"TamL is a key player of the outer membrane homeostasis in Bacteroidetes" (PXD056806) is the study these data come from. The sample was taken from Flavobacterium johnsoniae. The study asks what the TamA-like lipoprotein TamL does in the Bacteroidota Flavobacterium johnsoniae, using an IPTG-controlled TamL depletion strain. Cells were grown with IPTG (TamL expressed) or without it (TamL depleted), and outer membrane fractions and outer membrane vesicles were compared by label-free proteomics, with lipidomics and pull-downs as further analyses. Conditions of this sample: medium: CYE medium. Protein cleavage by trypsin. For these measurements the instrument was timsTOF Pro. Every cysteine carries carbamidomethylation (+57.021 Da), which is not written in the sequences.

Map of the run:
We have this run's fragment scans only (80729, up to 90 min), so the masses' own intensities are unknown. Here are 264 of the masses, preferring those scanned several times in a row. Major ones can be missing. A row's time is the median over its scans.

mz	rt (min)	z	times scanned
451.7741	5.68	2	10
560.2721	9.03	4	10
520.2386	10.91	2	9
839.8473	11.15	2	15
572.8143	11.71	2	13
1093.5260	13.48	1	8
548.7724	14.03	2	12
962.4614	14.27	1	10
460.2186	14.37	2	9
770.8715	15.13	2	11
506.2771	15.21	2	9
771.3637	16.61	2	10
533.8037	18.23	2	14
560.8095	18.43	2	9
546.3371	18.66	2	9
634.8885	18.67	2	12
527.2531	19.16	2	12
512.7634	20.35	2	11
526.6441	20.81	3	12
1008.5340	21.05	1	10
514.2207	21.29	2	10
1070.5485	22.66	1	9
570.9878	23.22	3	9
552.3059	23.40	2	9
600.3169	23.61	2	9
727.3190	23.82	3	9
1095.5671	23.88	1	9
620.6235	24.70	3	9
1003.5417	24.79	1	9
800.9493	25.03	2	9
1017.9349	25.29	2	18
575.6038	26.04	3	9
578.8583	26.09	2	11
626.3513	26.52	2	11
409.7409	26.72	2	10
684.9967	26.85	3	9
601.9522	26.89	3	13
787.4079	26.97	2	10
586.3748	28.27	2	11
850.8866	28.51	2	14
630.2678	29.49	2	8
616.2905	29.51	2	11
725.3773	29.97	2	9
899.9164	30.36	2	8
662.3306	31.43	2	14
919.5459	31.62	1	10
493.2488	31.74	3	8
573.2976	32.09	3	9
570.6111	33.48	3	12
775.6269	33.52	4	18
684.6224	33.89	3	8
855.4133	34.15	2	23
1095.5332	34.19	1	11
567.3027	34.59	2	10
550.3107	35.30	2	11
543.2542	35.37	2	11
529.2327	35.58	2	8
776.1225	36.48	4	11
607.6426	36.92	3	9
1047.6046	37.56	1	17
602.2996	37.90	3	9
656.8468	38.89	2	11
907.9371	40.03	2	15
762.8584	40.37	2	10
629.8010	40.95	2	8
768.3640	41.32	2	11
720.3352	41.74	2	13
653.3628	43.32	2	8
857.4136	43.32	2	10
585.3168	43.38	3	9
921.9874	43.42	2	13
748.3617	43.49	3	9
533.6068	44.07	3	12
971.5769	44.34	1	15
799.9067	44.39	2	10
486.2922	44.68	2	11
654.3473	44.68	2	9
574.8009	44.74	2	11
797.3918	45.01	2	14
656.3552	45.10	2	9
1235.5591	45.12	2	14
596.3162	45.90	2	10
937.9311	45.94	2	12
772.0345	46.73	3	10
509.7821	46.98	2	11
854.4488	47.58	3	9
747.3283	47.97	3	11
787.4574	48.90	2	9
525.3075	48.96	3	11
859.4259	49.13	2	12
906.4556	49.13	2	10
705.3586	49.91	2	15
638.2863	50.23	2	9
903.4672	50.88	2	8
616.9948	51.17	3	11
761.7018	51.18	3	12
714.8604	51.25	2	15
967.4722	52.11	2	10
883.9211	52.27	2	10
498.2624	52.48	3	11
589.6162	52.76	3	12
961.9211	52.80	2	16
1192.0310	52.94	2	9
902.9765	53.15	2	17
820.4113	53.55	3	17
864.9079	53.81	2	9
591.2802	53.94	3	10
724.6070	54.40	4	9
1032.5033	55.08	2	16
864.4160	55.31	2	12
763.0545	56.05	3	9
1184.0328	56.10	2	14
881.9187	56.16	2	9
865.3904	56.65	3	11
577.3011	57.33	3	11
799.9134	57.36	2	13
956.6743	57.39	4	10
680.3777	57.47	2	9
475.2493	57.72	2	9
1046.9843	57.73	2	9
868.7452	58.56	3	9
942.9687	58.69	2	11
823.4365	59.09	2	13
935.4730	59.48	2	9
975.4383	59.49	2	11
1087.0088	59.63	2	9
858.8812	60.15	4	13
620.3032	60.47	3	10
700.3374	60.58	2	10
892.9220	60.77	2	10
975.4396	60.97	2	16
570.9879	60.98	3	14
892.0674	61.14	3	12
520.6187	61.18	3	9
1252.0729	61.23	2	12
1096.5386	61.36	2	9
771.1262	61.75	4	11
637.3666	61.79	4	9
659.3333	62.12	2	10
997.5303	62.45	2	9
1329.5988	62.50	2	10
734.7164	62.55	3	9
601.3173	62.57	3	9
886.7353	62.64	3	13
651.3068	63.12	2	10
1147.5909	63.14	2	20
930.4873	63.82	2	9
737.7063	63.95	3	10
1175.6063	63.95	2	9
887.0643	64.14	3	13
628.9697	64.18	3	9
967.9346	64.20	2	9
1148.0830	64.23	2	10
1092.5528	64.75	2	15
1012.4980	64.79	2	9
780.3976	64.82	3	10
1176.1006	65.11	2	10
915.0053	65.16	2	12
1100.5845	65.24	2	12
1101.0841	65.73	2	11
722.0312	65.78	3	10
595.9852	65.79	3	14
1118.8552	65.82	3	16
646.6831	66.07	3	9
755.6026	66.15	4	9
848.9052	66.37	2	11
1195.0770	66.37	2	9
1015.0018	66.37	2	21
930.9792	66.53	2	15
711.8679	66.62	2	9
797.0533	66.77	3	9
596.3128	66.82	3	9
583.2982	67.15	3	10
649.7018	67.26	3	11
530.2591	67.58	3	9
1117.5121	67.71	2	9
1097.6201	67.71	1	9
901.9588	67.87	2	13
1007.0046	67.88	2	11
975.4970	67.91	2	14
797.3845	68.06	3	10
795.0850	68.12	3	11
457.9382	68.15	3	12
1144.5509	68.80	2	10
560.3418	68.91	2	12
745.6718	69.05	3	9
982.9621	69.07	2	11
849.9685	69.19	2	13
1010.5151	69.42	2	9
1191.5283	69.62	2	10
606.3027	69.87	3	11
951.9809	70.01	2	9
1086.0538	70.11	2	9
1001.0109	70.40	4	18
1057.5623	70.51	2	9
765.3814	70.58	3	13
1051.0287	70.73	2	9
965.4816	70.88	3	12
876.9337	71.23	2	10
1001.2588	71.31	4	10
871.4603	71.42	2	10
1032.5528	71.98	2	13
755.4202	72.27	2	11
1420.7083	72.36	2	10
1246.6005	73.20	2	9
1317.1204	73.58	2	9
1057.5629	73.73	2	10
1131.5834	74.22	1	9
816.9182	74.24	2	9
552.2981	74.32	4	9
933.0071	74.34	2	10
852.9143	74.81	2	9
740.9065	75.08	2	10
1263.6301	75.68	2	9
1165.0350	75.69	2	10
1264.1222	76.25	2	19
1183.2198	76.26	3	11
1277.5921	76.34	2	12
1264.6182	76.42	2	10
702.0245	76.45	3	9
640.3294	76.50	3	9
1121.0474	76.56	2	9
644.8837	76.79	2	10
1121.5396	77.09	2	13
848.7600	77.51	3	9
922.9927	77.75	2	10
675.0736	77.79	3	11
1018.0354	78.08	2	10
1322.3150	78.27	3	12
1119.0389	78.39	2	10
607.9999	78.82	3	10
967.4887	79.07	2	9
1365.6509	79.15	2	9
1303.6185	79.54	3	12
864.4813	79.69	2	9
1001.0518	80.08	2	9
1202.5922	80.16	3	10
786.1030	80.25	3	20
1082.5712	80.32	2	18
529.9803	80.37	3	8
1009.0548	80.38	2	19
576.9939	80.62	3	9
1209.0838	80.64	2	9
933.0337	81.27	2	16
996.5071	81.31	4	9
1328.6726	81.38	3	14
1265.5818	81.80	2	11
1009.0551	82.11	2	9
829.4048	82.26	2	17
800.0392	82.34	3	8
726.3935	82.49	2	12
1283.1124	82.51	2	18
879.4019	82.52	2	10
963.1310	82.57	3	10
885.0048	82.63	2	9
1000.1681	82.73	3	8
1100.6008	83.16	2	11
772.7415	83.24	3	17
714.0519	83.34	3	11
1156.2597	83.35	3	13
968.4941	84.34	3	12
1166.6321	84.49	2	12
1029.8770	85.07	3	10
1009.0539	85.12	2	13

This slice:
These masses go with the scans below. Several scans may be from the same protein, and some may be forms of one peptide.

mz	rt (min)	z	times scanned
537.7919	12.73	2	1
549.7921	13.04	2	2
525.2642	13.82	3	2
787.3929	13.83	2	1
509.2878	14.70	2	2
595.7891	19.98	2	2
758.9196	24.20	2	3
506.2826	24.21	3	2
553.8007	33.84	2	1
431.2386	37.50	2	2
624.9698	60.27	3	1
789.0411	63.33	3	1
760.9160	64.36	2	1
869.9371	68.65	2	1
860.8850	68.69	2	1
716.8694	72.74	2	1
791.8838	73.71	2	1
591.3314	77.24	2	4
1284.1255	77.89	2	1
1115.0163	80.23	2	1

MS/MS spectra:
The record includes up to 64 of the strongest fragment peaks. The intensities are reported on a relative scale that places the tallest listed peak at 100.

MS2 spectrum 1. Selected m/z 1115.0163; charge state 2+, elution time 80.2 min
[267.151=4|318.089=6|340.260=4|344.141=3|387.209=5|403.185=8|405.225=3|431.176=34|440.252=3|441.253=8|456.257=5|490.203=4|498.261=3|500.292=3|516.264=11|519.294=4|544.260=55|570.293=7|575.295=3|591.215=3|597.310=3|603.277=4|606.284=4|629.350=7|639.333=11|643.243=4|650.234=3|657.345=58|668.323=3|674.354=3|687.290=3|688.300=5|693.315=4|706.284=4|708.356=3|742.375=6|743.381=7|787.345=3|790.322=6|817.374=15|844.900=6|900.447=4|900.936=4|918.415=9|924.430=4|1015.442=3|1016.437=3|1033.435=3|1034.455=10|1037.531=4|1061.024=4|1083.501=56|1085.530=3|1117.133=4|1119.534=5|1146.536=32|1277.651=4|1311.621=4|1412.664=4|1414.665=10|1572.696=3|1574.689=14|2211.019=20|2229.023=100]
Matched peaks: 441.253: y(3) | 570.293: y(4) | 742.375: y(6) | 1083.501: y(9) | 1311.621: y(11) | 1412.664: y(12) | 1572.696: y(13) | 318.089: b(3) | 431.176: b(4) | 544.260: b(5) | 657.345: b(6) | 817.374: b(7) | 918.415: b(8) | 1033.435: b(9) | 1146.536: b(10) | 639.333: b(6)-H2O | 1015.442: b(9)-H2O | 403.185: a(4) | 516.264: a(5) | 629.350: a(6) | 2229.023: parent | 340.260: IIL internal | 387.209: ILC internal | 500.292: IILC internal | 1016.437: b(9)-H2O isotope
Suggested sequence: SDDIILCTDLPEDATEFFK
Confidence: 0.99
Protein: Phosphodiesterase (Fjoh_0351, A5FN29)

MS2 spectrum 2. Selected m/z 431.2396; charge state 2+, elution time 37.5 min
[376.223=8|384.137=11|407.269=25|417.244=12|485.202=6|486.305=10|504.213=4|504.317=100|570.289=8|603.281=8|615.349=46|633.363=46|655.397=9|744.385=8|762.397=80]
Matched peaks: 407.269: y(3) | 504.317: y(4) | 633.363: y(5) | 762.397: y(6) | 486.305: y(4)-H2O | 615.349: y(5)-H2O | 744.385: y(6)-H2O
Suggested sequence: VEEPFIK
Confidence: 0.99
Protein: Elongation factor 4 (lepA, A5FLU8)

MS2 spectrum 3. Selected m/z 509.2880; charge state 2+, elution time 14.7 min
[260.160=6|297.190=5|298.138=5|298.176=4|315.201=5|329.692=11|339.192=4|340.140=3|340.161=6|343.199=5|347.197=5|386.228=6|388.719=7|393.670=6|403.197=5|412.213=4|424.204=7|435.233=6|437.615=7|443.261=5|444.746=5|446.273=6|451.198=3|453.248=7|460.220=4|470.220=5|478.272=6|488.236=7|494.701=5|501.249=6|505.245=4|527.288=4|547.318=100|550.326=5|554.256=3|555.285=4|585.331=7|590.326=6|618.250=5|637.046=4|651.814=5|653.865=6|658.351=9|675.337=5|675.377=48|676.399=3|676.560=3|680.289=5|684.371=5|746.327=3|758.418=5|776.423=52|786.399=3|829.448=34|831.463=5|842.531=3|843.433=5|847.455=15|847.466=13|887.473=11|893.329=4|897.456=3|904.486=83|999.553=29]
Matched peaks: 347.197: y(3) | 446.273: y(4) | 547.318: y(5) | 675.377: y(6) | 776.423: y(7) | 388.719: y(7)^2+ | 847.466: y(8) | 904.486: y(9) | 343.199: b(4) | 658.351: y(6)-NH3 | 758.418: y(7)-H2O | 829.448: y(8)-H2O | 887.473: y(9)-NH3 | 453.248: b(5)-H2O | 555.285: b(6)-NH3 | 315.201: a(4)
Suggested sequence: LGATQTVTAR
Confidence: 0.99
Protein: Elongation factor 4 (lepA, A5FLU8)

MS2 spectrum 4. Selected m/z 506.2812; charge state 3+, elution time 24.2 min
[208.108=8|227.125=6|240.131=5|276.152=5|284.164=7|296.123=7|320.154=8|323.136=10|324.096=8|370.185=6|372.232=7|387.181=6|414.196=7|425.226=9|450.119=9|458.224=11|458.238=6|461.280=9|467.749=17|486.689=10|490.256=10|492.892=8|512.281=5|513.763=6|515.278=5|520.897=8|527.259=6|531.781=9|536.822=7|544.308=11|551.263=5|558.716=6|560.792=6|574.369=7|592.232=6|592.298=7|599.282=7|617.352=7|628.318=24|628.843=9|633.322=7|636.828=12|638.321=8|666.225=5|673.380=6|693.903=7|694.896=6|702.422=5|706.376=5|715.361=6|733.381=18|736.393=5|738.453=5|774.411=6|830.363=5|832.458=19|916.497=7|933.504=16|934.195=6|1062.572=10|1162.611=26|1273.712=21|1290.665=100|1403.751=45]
Matched peaks: 276.152: y(2) | 733.381: y(6) | 832.458: y(7) | 933.504: y(8) | 1162.611: y(10) | 1290.665: y(12) | 1403.751: y(13) | 387.181: y(3)-H2O | 715.361: y(6)-H2O | 636.828: y(12)-H2O^2+ | 458.238: TARE internal
Suggested sequence: LLGATQTVTAREEK
Confidence: 0.99
Protein: Elongation factor 4 (lepA, A5FLU8)

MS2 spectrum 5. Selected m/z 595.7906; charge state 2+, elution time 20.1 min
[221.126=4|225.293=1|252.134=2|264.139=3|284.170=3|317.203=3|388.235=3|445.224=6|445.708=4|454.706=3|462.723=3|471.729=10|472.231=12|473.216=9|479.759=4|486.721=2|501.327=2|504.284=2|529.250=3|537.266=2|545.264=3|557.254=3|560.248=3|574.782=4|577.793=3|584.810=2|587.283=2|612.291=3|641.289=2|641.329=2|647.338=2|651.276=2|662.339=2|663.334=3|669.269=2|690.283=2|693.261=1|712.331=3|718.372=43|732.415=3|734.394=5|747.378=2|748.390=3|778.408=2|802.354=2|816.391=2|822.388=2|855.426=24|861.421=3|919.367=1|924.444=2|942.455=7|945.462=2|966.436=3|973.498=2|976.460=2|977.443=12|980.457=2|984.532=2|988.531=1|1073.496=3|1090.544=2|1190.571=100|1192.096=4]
Matched peaks: 388.235: y(3) | 718.372: y(6) | 855.426: y(7) | 942.455: y(8) | 471.729: y(8)^2+ | 545.264: y(9)^2+ | 473.216: b(4) | 924.444: y(8)-H2O | 462.723: y(8)-H2O^2+ | 221.126: a(2) | 587.283: parent-NH3^2+ | 1190.571: parent | 472.231: y(8)^2+ isotope
Suggested sequence: TFSHGCINVR
Confidence: 0.99
Protein: Murein L,D-transpeptidase YcbB/YkuD (SAMN05444388_101617, A0A1M5GY55)

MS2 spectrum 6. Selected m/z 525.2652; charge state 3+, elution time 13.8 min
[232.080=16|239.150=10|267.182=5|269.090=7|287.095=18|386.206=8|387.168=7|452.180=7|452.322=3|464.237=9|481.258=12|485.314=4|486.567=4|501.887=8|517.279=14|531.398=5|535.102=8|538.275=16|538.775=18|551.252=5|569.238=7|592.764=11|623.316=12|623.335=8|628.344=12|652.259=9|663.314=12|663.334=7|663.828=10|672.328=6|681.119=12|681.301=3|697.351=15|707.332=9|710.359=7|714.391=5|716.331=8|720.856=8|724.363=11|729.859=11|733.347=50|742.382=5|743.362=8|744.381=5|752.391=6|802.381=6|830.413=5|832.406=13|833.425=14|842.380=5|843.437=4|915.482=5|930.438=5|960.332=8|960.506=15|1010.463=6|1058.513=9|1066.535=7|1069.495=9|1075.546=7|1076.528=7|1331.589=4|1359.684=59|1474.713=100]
Matched peaks: 517.279: y(4) | 733.347: y(6) | 832.406: y(7) | 960.506: y(8) | 1075.546: y(9) | 538.275: y(9)^2+ | 623.316: y(11)^2+ | 1359.684: y(12) | 1474.713: y(13) | 742.382: b(7) | 386.206: y(3)-NH3 | 716.331: y(6)-NH3 | 1058.513: y(9)-NH3 | 724.363: b(7)-H2O | 538.775: y(9)^2+ isotope
Suggested sequence: VDNGLDKVSENQQK
Confidence: 0.99
Protein: Uncharacterized protein (Fjoh_3349, A5FEL3)

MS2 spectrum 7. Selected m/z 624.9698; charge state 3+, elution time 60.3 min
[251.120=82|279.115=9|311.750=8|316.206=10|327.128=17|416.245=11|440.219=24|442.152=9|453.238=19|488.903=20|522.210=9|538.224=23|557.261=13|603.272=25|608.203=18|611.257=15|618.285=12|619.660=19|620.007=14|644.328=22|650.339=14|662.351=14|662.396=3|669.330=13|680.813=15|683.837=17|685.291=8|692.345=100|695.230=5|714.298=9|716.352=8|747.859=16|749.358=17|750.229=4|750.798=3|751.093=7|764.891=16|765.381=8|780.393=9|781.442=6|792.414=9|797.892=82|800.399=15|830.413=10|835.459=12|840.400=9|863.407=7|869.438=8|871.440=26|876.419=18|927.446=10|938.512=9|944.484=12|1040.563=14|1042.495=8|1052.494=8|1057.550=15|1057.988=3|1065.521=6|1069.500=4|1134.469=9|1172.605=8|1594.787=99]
Matched peaks: 416.245: y(4) | 944.484: y(8) | 1057.550: y(9) | 1172.605: y(10) | 692.345: y(12)^2+ | 749.358: y(13)^2+ | 1594.787: y(14) | 797.892: y(14)^2+ | 871.440: y(15)^2+ | 279.115: b(2) | 927.446: y(8)-NH3 | 683.837: y(12)-NH3^2+ | 251.120: a(2) | 327.128: PND internal | 538.224: PNPND internal | 603.272: PNDIY internal
Suggested sequence: MFPNPNDIYLHDTPAK
Confidence: 0.99
Protein: Murein L,D-transpeptidase YcbB/YkuD (SAMN05444388_101617, A0A1M5GY55)

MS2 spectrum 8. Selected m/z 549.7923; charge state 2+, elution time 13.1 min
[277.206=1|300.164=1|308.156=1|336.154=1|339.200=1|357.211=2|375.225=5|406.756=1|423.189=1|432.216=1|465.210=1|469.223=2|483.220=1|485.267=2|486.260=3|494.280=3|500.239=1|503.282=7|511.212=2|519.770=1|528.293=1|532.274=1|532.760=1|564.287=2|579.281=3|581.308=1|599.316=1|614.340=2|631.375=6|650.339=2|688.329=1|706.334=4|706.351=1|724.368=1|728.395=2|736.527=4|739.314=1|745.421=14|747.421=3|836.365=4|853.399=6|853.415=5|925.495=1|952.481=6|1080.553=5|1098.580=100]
Matched peaks: nothing assigned
Suggested sequence: unknown

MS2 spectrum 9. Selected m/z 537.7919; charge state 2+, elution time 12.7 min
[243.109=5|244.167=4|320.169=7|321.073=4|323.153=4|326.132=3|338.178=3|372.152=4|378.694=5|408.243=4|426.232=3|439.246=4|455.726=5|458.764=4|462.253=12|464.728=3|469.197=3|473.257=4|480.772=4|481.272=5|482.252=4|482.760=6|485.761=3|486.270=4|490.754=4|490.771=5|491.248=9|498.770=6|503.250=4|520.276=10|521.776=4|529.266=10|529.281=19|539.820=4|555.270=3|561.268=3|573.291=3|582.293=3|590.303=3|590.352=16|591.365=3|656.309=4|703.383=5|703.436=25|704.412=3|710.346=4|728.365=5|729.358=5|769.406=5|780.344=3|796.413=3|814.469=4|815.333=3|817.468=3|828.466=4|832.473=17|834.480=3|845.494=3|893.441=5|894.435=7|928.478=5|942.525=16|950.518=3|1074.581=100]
Matched peaks: 462.253: y(4) | 590.352: y(5) | 703.436: y(6) | 832.473: y(7) | 480.772: y(8)^2+ | 243.109: b(2) | 372.152: b(3) | 728.365: b(6) | 928.478: b(8) | 814.469: y(7)-H2O | 942.525: y(8)-H2O | 710.346: b(6)-H2O | 529.281: parent-NH3^2+ | 1074.581: parent
Suggested sequence: NQELKDSLK
Confidence: 0.99
Protein: Uncharacterized protein (Fjoh_3349, A5FEL3)

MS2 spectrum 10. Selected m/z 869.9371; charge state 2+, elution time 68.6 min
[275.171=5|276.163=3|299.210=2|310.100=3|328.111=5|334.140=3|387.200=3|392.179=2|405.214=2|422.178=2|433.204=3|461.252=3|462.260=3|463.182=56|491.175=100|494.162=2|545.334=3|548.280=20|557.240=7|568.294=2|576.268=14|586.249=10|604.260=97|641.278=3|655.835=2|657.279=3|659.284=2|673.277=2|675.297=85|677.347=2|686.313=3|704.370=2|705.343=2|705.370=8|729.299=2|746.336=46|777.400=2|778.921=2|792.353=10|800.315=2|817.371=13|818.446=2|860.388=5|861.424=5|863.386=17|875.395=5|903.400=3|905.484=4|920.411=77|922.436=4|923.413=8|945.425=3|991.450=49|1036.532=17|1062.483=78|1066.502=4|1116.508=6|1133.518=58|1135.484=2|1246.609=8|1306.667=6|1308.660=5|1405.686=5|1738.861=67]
Matched peaks: 545.334: y(4) | 705.370: y(5) | 818.446: y(6) | 905.484: y(7) | 1036.532: y(8) | 568.294: y(9)^2+ | 1306.667: y(11) | 334.140: b(3) | 433.204: b(4) | 686.313: b(7)-NH3 | 817.371: b(8)-NH3 | 903.400: b(9)-H2O | 405.214: a(4) | 861.424: parent-NH3^2+ | 1738.861: parent
Suggested sequence: ADFVGNVMSLCIEKR
Confidence: 0.90
Protein: Elongation factor 4 (lepA, A5FLU8)

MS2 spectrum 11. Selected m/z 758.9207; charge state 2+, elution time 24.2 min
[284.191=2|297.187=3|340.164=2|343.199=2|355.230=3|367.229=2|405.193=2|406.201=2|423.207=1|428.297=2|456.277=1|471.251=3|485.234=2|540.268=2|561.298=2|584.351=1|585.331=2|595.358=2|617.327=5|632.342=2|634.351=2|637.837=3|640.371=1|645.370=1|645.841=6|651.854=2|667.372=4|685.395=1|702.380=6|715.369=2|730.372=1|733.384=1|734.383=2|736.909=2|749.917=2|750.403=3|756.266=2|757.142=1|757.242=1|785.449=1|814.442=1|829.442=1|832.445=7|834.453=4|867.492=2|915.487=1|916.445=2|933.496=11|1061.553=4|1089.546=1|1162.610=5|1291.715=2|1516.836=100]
Same neutral mass as scan 4, at another charge and at about the same time. Shared peaks include that scan's y(6), y(7), y(8) and y(10).
Matched peaks: 405.193: y(3) | 561.298: y(4) | 632.342: y(5) | 733.384: y(6) | 832.445: y(7) | 933.496: y(8) | 1061.553: y(9) | 1162.610: y(10) | 617.327: y(11)^2+ | 645.841: y(12)^2+ | 702.380: y(13)^2+ | 355.230: b(4) | 456.277: b(5) | 584.351: b(6) | 685.395: b(7) | 715.369: y(6)-H2O | 814.442: y(7)-H2O | 915.487: y(8)-H2O | 667.372: b(7)-H2O | 867.492: b(9)-H2O | 749.917: parent-H2O^2+ | 750.403: parent-NH3^2+ | 1516.836: parent | 343.199: LGAT internal
Suggested sequence: LLGATQTVTAREEK
Confidence: 0.99
Protein: Elongation factor 4 (lepA, A5FLU8)

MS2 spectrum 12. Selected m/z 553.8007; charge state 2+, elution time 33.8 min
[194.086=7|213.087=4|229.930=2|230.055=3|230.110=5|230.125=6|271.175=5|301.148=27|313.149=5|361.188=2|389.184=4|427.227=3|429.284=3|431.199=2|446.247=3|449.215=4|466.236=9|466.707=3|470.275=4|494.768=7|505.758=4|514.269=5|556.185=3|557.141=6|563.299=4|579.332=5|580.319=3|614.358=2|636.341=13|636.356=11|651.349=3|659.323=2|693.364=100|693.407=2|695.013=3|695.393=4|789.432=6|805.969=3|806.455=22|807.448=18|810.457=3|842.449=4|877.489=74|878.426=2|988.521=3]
Matched peaks: 466.236: y(3) | 579.332: y(4) | 636.341: y(5) | 693.364: y(6) | 806.455: y(7) | 877.489: y(8) | 230.110: b(2) | 301.148: b(3) | 449.215: y(3)-NH3 | 789.432: y(7)-NH3 | 988.521: y(9)-NH3 | 494.768: y(9)-NH3^2+ | 213.087: b(2)-NH3
Suggested sequence: TQALGGIQYR
Confidence: 0.99
Protein: Uncharacterized protein (Fjoh_3349, A5FEL3)

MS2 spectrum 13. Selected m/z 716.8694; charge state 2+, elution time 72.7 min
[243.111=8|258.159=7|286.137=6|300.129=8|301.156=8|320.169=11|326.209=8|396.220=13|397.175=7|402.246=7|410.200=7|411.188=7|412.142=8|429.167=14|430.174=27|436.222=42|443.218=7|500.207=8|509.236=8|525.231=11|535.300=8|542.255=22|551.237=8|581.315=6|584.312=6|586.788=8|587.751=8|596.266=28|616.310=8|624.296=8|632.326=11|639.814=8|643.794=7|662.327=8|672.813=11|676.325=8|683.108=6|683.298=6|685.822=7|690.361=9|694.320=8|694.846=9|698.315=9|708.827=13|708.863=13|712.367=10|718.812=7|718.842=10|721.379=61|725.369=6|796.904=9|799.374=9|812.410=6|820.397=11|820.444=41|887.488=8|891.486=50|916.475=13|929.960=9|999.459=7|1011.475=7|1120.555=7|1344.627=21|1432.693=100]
Matched peaks: 535.300: y(5) | 721.379: y(6) | 820.444: y(7) | 891.486: y(8) | 429.167: b(4) | 542.255: b(5) | 712.367: b(7) | 412.142: b(4)-NH3 | 525.231: b(5)-NH3 | 596.266: b(6)-NH3
Suggested sequence: ADQNIAVWVGGFR
Confidence: 0.90
Protein: Uncharacterized protein (Fjoh_3349, A5FEL3)

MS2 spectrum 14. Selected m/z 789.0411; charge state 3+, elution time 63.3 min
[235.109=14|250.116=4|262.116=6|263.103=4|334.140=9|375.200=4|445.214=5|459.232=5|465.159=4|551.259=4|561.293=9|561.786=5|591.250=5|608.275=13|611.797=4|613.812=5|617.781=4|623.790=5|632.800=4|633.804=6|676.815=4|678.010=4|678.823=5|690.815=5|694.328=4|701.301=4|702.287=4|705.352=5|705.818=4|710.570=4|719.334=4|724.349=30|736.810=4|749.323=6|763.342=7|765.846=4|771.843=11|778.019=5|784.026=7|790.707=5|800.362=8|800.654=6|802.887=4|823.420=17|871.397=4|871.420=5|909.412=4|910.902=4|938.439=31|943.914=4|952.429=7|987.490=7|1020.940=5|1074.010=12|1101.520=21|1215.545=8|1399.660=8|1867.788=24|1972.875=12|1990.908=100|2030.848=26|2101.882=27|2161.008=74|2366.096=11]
Matched peaks: 561.293: y(5) | 724.349: y(6) | 823.420: y(7) | 938.439: y(8) | 1101.520: y(9) | 551.259: y(9)^2+ | 1215.545: y(10) | 608.275: y(10)^2+ | 952.429: y(17)^2+ | 2161.008: y(20) | 262.116: b(3) | 375.200: b(4) | 705.352: b(7) | 987.490: b(11) | 632.800: b(13)^2+ | 771.843: b(15)^2+ | 1990.908: b(19) | 943.914: y(17)-NH3^2+ | 623.790: b(13)-H2O^2+ | 705.818: b(14)-NH3^2+ | 763.342: b(15)-NH3^2+ | 1972.875: b(19)-H2O | 235.109: AY internal | 465.159: YADD internal
Suggested sequence: GFGLSDKPGGAYNYDVYADDIK
Confidence: 0.99
Protein: Alpha/beta hydrolase fold protein (Fjoh_3736, A5FDH2)
Probable second peptide in the scan: DFAYSYNEPMHNDYFWHK (3+, m/z 788.66): 263.103: b(2) | 334.140: b(3) | 1867.788: y(14) | 2030.848: y(15) | 2101.882: y(16)

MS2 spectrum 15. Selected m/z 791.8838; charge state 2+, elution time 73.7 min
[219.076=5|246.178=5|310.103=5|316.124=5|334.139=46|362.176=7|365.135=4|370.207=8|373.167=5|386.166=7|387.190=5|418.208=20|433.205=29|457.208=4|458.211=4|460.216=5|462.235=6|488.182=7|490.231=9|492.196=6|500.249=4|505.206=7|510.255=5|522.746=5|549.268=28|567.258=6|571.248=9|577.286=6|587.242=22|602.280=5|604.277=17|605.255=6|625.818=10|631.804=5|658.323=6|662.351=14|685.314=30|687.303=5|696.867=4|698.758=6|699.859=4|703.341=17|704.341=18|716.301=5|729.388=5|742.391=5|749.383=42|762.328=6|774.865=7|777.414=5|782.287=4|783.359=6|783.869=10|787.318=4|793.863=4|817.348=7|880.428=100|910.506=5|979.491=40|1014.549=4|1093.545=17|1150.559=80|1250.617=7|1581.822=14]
Against scan 10, the neutral mass is about 156.11 Da lighter. The peaks in common include scan 10's b(3) and b(4). Moved by the same mass: that scan's y(5) to 549.268 (y(4) here), y(6) to 662.351 (y(5) here), y(7) to 749.383 (y(6) here), y(8) to 880.428 (y(7) here), y(11) to 1150.559 (y(10) here).
Matched peaks: 549.268: y(4) | 662.351: y(5) | 749.383: y(6) | 880.428: y(7) | 979.491: y(8) | 1093.545: y(9) | 1150.559: y(10) | 334.139: b(3) | 433.205: b(4) | 490.231: b(5) | 604.277: b(6) | 703.341: b(7) | 316.124: b(3)-H2O | 587.242: b(6)-NH3 | 817.348: b(8)-NH3 | 462.235: a(5) | 783.359: parent-NH3^2+ | 370.207: VGNV internal | 418.208: FVGN internal | 492.196: MSLC internal
Suggested sequence: ADFVGNVMSLCIEK
Confidence: 0.99
Protein: Elongation factor 4 (lepA, A5FLU8)

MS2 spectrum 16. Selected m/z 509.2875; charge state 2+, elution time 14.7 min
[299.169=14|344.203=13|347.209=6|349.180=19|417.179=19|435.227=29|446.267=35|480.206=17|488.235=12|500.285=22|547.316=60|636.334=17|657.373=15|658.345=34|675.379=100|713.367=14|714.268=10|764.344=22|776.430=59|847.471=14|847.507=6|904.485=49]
The same precursor as scan 3 and at about the same time. The peaks in common include that scan's y(4), y(5), y(6), y(7), y(8) and y(9).
Matched peaks: 347.209: y(3) | 446.267: y(4) | 547.316: y(5) | 675.379: y(6) | 776.430: y(7) | 847.471: y(8) | 904.485: y(9) | 657.373: y(6)-H2O | 658.345: y(6)-NH3 | 500.285: parent-H2O^2+
Suggested sequence: LGATQTVTAR
Confidence: 0.99
Protein: Elongation factor 4 (lepA, A5FLU8)

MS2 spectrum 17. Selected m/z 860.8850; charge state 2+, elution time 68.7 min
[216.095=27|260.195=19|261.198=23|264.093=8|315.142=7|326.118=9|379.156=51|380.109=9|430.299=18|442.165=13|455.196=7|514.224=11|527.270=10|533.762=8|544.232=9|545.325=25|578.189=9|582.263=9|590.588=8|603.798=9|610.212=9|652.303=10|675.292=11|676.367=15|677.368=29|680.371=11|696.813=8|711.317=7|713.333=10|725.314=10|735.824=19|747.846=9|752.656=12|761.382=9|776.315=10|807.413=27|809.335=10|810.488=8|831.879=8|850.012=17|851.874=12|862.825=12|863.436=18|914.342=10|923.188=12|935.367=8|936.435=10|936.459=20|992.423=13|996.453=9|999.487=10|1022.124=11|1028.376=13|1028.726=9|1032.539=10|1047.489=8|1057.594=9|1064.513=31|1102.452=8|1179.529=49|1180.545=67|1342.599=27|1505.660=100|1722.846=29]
Matched peaks: 260.195: y(2) | 430.299: y(4) | 545.325: y(5) | 676.367: y(6) | 807.413: y(7) | 936.459: y(8) | 1064.513: y(9) | 1179.529: y(10) | 1342.599: y(11) | 1505.660: y(12) | 216.095: b(2) | 379.156: b(3) | 914.342: b(7) | 1047.489: y(9)-NH3 | 1028.376: b(8)-NH3 | 851.874: parent-H2O^2+
Suggested sequence: SQYYDQEMMDAVLK
Confidence: 0.99
Protein: Murein L,D-transpeptidase YcbB/YkuD (SAMN05444388_101617, A0A1M5GY55)

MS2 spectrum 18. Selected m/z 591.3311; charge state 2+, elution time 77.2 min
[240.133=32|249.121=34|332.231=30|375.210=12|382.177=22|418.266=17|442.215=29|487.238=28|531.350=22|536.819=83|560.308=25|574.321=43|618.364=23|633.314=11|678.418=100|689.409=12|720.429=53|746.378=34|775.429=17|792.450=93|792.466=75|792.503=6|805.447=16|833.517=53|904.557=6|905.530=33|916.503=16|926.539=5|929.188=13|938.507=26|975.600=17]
Matched peaks: 418.266: y(4) | 531.350: y(5) | 678.418: y(6) | 792.466: y(7) | 775.429: y(7)-NH3 | 249.121: a(2)
Suggested sequence: EFINFLSIAK
Confidence: 0.99
Protein: Four helix bundle protein (SAMN05444388_1059, A0A1M5NHH9)

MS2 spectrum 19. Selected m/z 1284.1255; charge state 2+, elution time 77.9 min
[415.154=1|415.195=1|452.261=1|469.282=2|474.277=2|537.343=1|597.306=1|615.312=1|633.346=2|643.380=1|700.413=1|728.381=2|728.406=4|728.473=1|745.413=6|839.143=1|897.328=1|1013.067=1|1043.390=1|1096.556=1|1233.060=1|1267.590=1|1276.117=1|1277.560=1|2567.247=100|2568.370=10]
Matched peaks: 469.282: b(5) | 745.413: b(7) | 615.312: b(6)-NH3 | 728.406: b(7)-NH3 | 2567.247: parent
Suggested sequence: INAGIYIPDADNNWTEIANFSTK
Confidence: 0.60
Protein: Uncharacterized protein (Fjoh_3349, A5FEL3), if the peptide is right

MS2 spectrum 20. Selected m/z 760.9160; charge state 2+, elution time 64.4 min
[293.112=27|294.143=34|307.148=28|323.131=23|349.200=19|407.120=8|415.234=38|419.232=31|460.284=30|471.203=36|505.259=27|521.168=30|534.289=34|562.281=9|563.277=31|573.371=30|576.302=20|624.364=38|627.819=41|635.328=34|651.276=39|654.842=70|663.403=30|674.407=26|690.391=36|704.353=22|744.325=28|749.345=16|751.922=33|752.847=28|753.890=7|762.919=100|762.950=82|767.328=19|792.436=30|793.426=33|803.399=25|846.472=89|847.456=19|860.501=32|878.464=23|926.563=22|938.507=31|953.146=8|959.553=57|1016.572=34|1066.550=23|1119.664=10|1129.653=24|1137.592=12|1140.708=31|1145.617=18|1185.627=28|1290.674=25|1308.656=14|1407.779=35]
Matched peaks: 460.284: y(4) | 573.371: y(5) | 674.407: y(6) | 846.472: y(8) | 959.553: y(9) | 1016.572: y(10) | 1145.617: y(11) | 1308.656: y(12) | 654.842: y(12)^2+ | 505.259: b(4) | 562.281: b(5) | 1290.674: y(12)-H2O | 534.289: a(5) | 751.922: parent-H2O^2+
Suggested sequence: IVYEGLN[+0.9840]GTILTAR
Confidence: 0.50
Lower-ranked matches: IVYEGLN[+0.9840]GTIITAR (0.50)
Protein: Choloylglycine hydrolase (BKM63_18150, A0A1J7CGW3)

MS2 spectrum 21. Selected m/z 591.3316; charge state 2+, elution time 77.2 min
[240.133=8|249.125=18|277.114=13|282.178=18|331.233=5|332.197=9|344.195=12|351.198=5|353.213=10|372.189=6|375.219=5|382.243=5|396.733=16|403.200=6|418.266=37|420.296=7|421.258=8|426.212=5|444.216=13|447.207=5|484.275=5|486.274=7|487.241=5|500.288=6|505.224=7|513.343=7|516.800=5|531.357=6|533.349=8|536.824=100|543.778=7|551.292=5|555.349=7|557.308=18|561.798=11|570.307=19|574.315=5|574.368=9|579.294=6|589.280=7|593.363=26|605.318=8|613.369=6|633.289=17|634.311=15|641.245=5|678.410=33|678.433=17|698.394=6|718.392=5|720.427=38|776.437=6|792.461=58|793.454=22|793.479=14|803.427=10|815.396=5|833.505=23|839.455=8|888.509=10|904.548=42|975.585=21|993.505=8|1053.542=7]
The same precursor as scan 18 and at about the same time. Recurring here: that scan's y(4), y(5), y(6) and y(7).
Matched peaks: 331.233: y(3) | 418.266: y(4) | 531.357: y(5) | 678.410: y(6) | 792.461: y(7) | 396.733: y(7)^2+ | 277.114: b(2) | 513.343: y(5)-H2O | 888.509: y(8)-NH3 | 372.189: b(3)-H2O | 249.125: a(2)
Suggested sequence: EFINFLSIAK
Confidence: 0.99
Protein: Four helix bundle protein (SAMN05444388_1059, A0A1M5NHH9)

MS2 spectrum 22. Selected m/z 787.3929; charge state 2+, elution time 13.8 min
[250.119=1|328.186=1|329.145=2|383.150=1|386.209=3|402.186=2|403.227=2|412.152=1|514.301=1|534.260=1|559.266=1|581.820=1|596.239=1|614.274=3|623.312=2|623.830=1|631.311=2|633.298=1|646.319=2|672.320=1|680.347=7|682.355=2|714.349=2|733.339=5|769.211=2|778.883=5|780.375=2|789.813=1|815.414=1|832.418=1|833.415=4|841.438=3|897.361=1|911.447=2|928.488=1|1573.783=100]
Matched peaks: 403.227: y(3) | 646.319: y(5) | 733.339: y(6) | 832.418: y(7) | 680.347: y(12)^2+ | 329.145: b(3) | 614.274: b(6) | 841.438: b(8) | 928.488: b(9) | 714.349: b(13)^2+ | 386.209: y(3)-NH3 | 911.447: b(9)-NH3 | 778.883: parent-NH3^2+ | 1573.783: parent
Suggested sequence: VDNGLDKVSENQQK
Confidence: 0.99
Protein: Uncharacterized protein (Fjoh_3349, A5FEL3)

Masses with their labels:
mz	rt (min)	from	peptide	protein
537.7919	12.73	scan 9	NQELKDSLK	Uncharacterized protein (A5FEL3)
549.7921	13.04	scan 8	unknown	-
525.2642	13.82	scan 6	VDNGLDKVSENQQK	Uncharacterized protein (A5FEL3)
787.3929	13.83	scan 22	VDNGLDKVSENQQK	Uncharacterized protein (A5FEL3)
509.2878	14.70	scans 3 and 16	LGATQTVTAR	lepA
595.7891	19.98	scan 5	TFSHGCINVR	Murein L,D-transpeptidase YcbB/YkuD (A0A1M5GY55)
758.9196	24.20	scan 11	LLGATQTVTAREEK	lepA
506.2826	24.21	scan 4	LLGATQTVTAREEK	lepA
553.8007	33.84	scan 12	TQALGGIQYR	Uncharacterized protein (A5FEL3)
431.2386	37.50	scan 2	VEEPFIK	lepA
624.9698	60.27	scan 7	MFPNPNDIYLHDTPAK	Murein L,D-transpeptidase YcbB/YkuD (A0A1M5GY55)
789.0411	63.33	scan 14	GFGLSDKPGGAYNYDVYADDIK	Alpha/beta hydrolase fold protein (A5FDH2)
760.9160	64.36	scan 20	IVYEGLN[+0.9840]GTILTAR (I or L uncertain)	Choloylglycine hydrolase (A0A1J7CGW3)
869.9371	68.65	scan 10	ADFVGNVMSLCIEKR	lepA
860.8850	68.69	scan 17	SQYYDQEMMDAVLK	Murein L,D-transpeptidase YcbB/YkuD (A0A1M5GY55)
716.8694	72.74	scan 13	ADQNIAVWVGGFR	Uncharacterized protein (A5FEL3)
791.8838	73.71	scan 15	ADFVGNVMSLCIEK	lepA
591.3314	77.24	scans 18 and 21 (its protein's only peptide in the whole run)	EFINFLSIAK	Four helix bundle protein (A0A1M5NHH9) (rests on one peptide)
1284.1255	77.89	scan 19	INAGIYIPDADNNWTEIANFSTK (uncertain)	Uncharacterized protein (A5FEL3), if the peptide is right
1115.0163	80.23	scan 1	SDDIILCTDLPEDATEFFK	Phosphodiesterase (A5FN29)

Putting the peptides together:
- Scans 2, 3, 4, 10, 11, 15 and 16: 5 peptides of Elongation factor 4 (lepA, A5FLU8). These scans cover residues 24-37, 400-406 and 413-427 of its 598 residues.
- Scans 5, 7 and 17: 3 peptides of Murein L,D-transpeptidase YcbB/YkuD (SAMN05444388_101617, A0A1M5GY55). These scans cover residues 261-274, 425-440 and 449-458 of its 539 residues.
- Scans 6, 9, 12, 13 and 22: 4 peptides of Uncharacterized protein (Fjoh_3349, A5FEL3). These scans cover residues 32-40, 220-232, 258-271 and 361-370 of its 373 residues. Scan 19 may belong here too.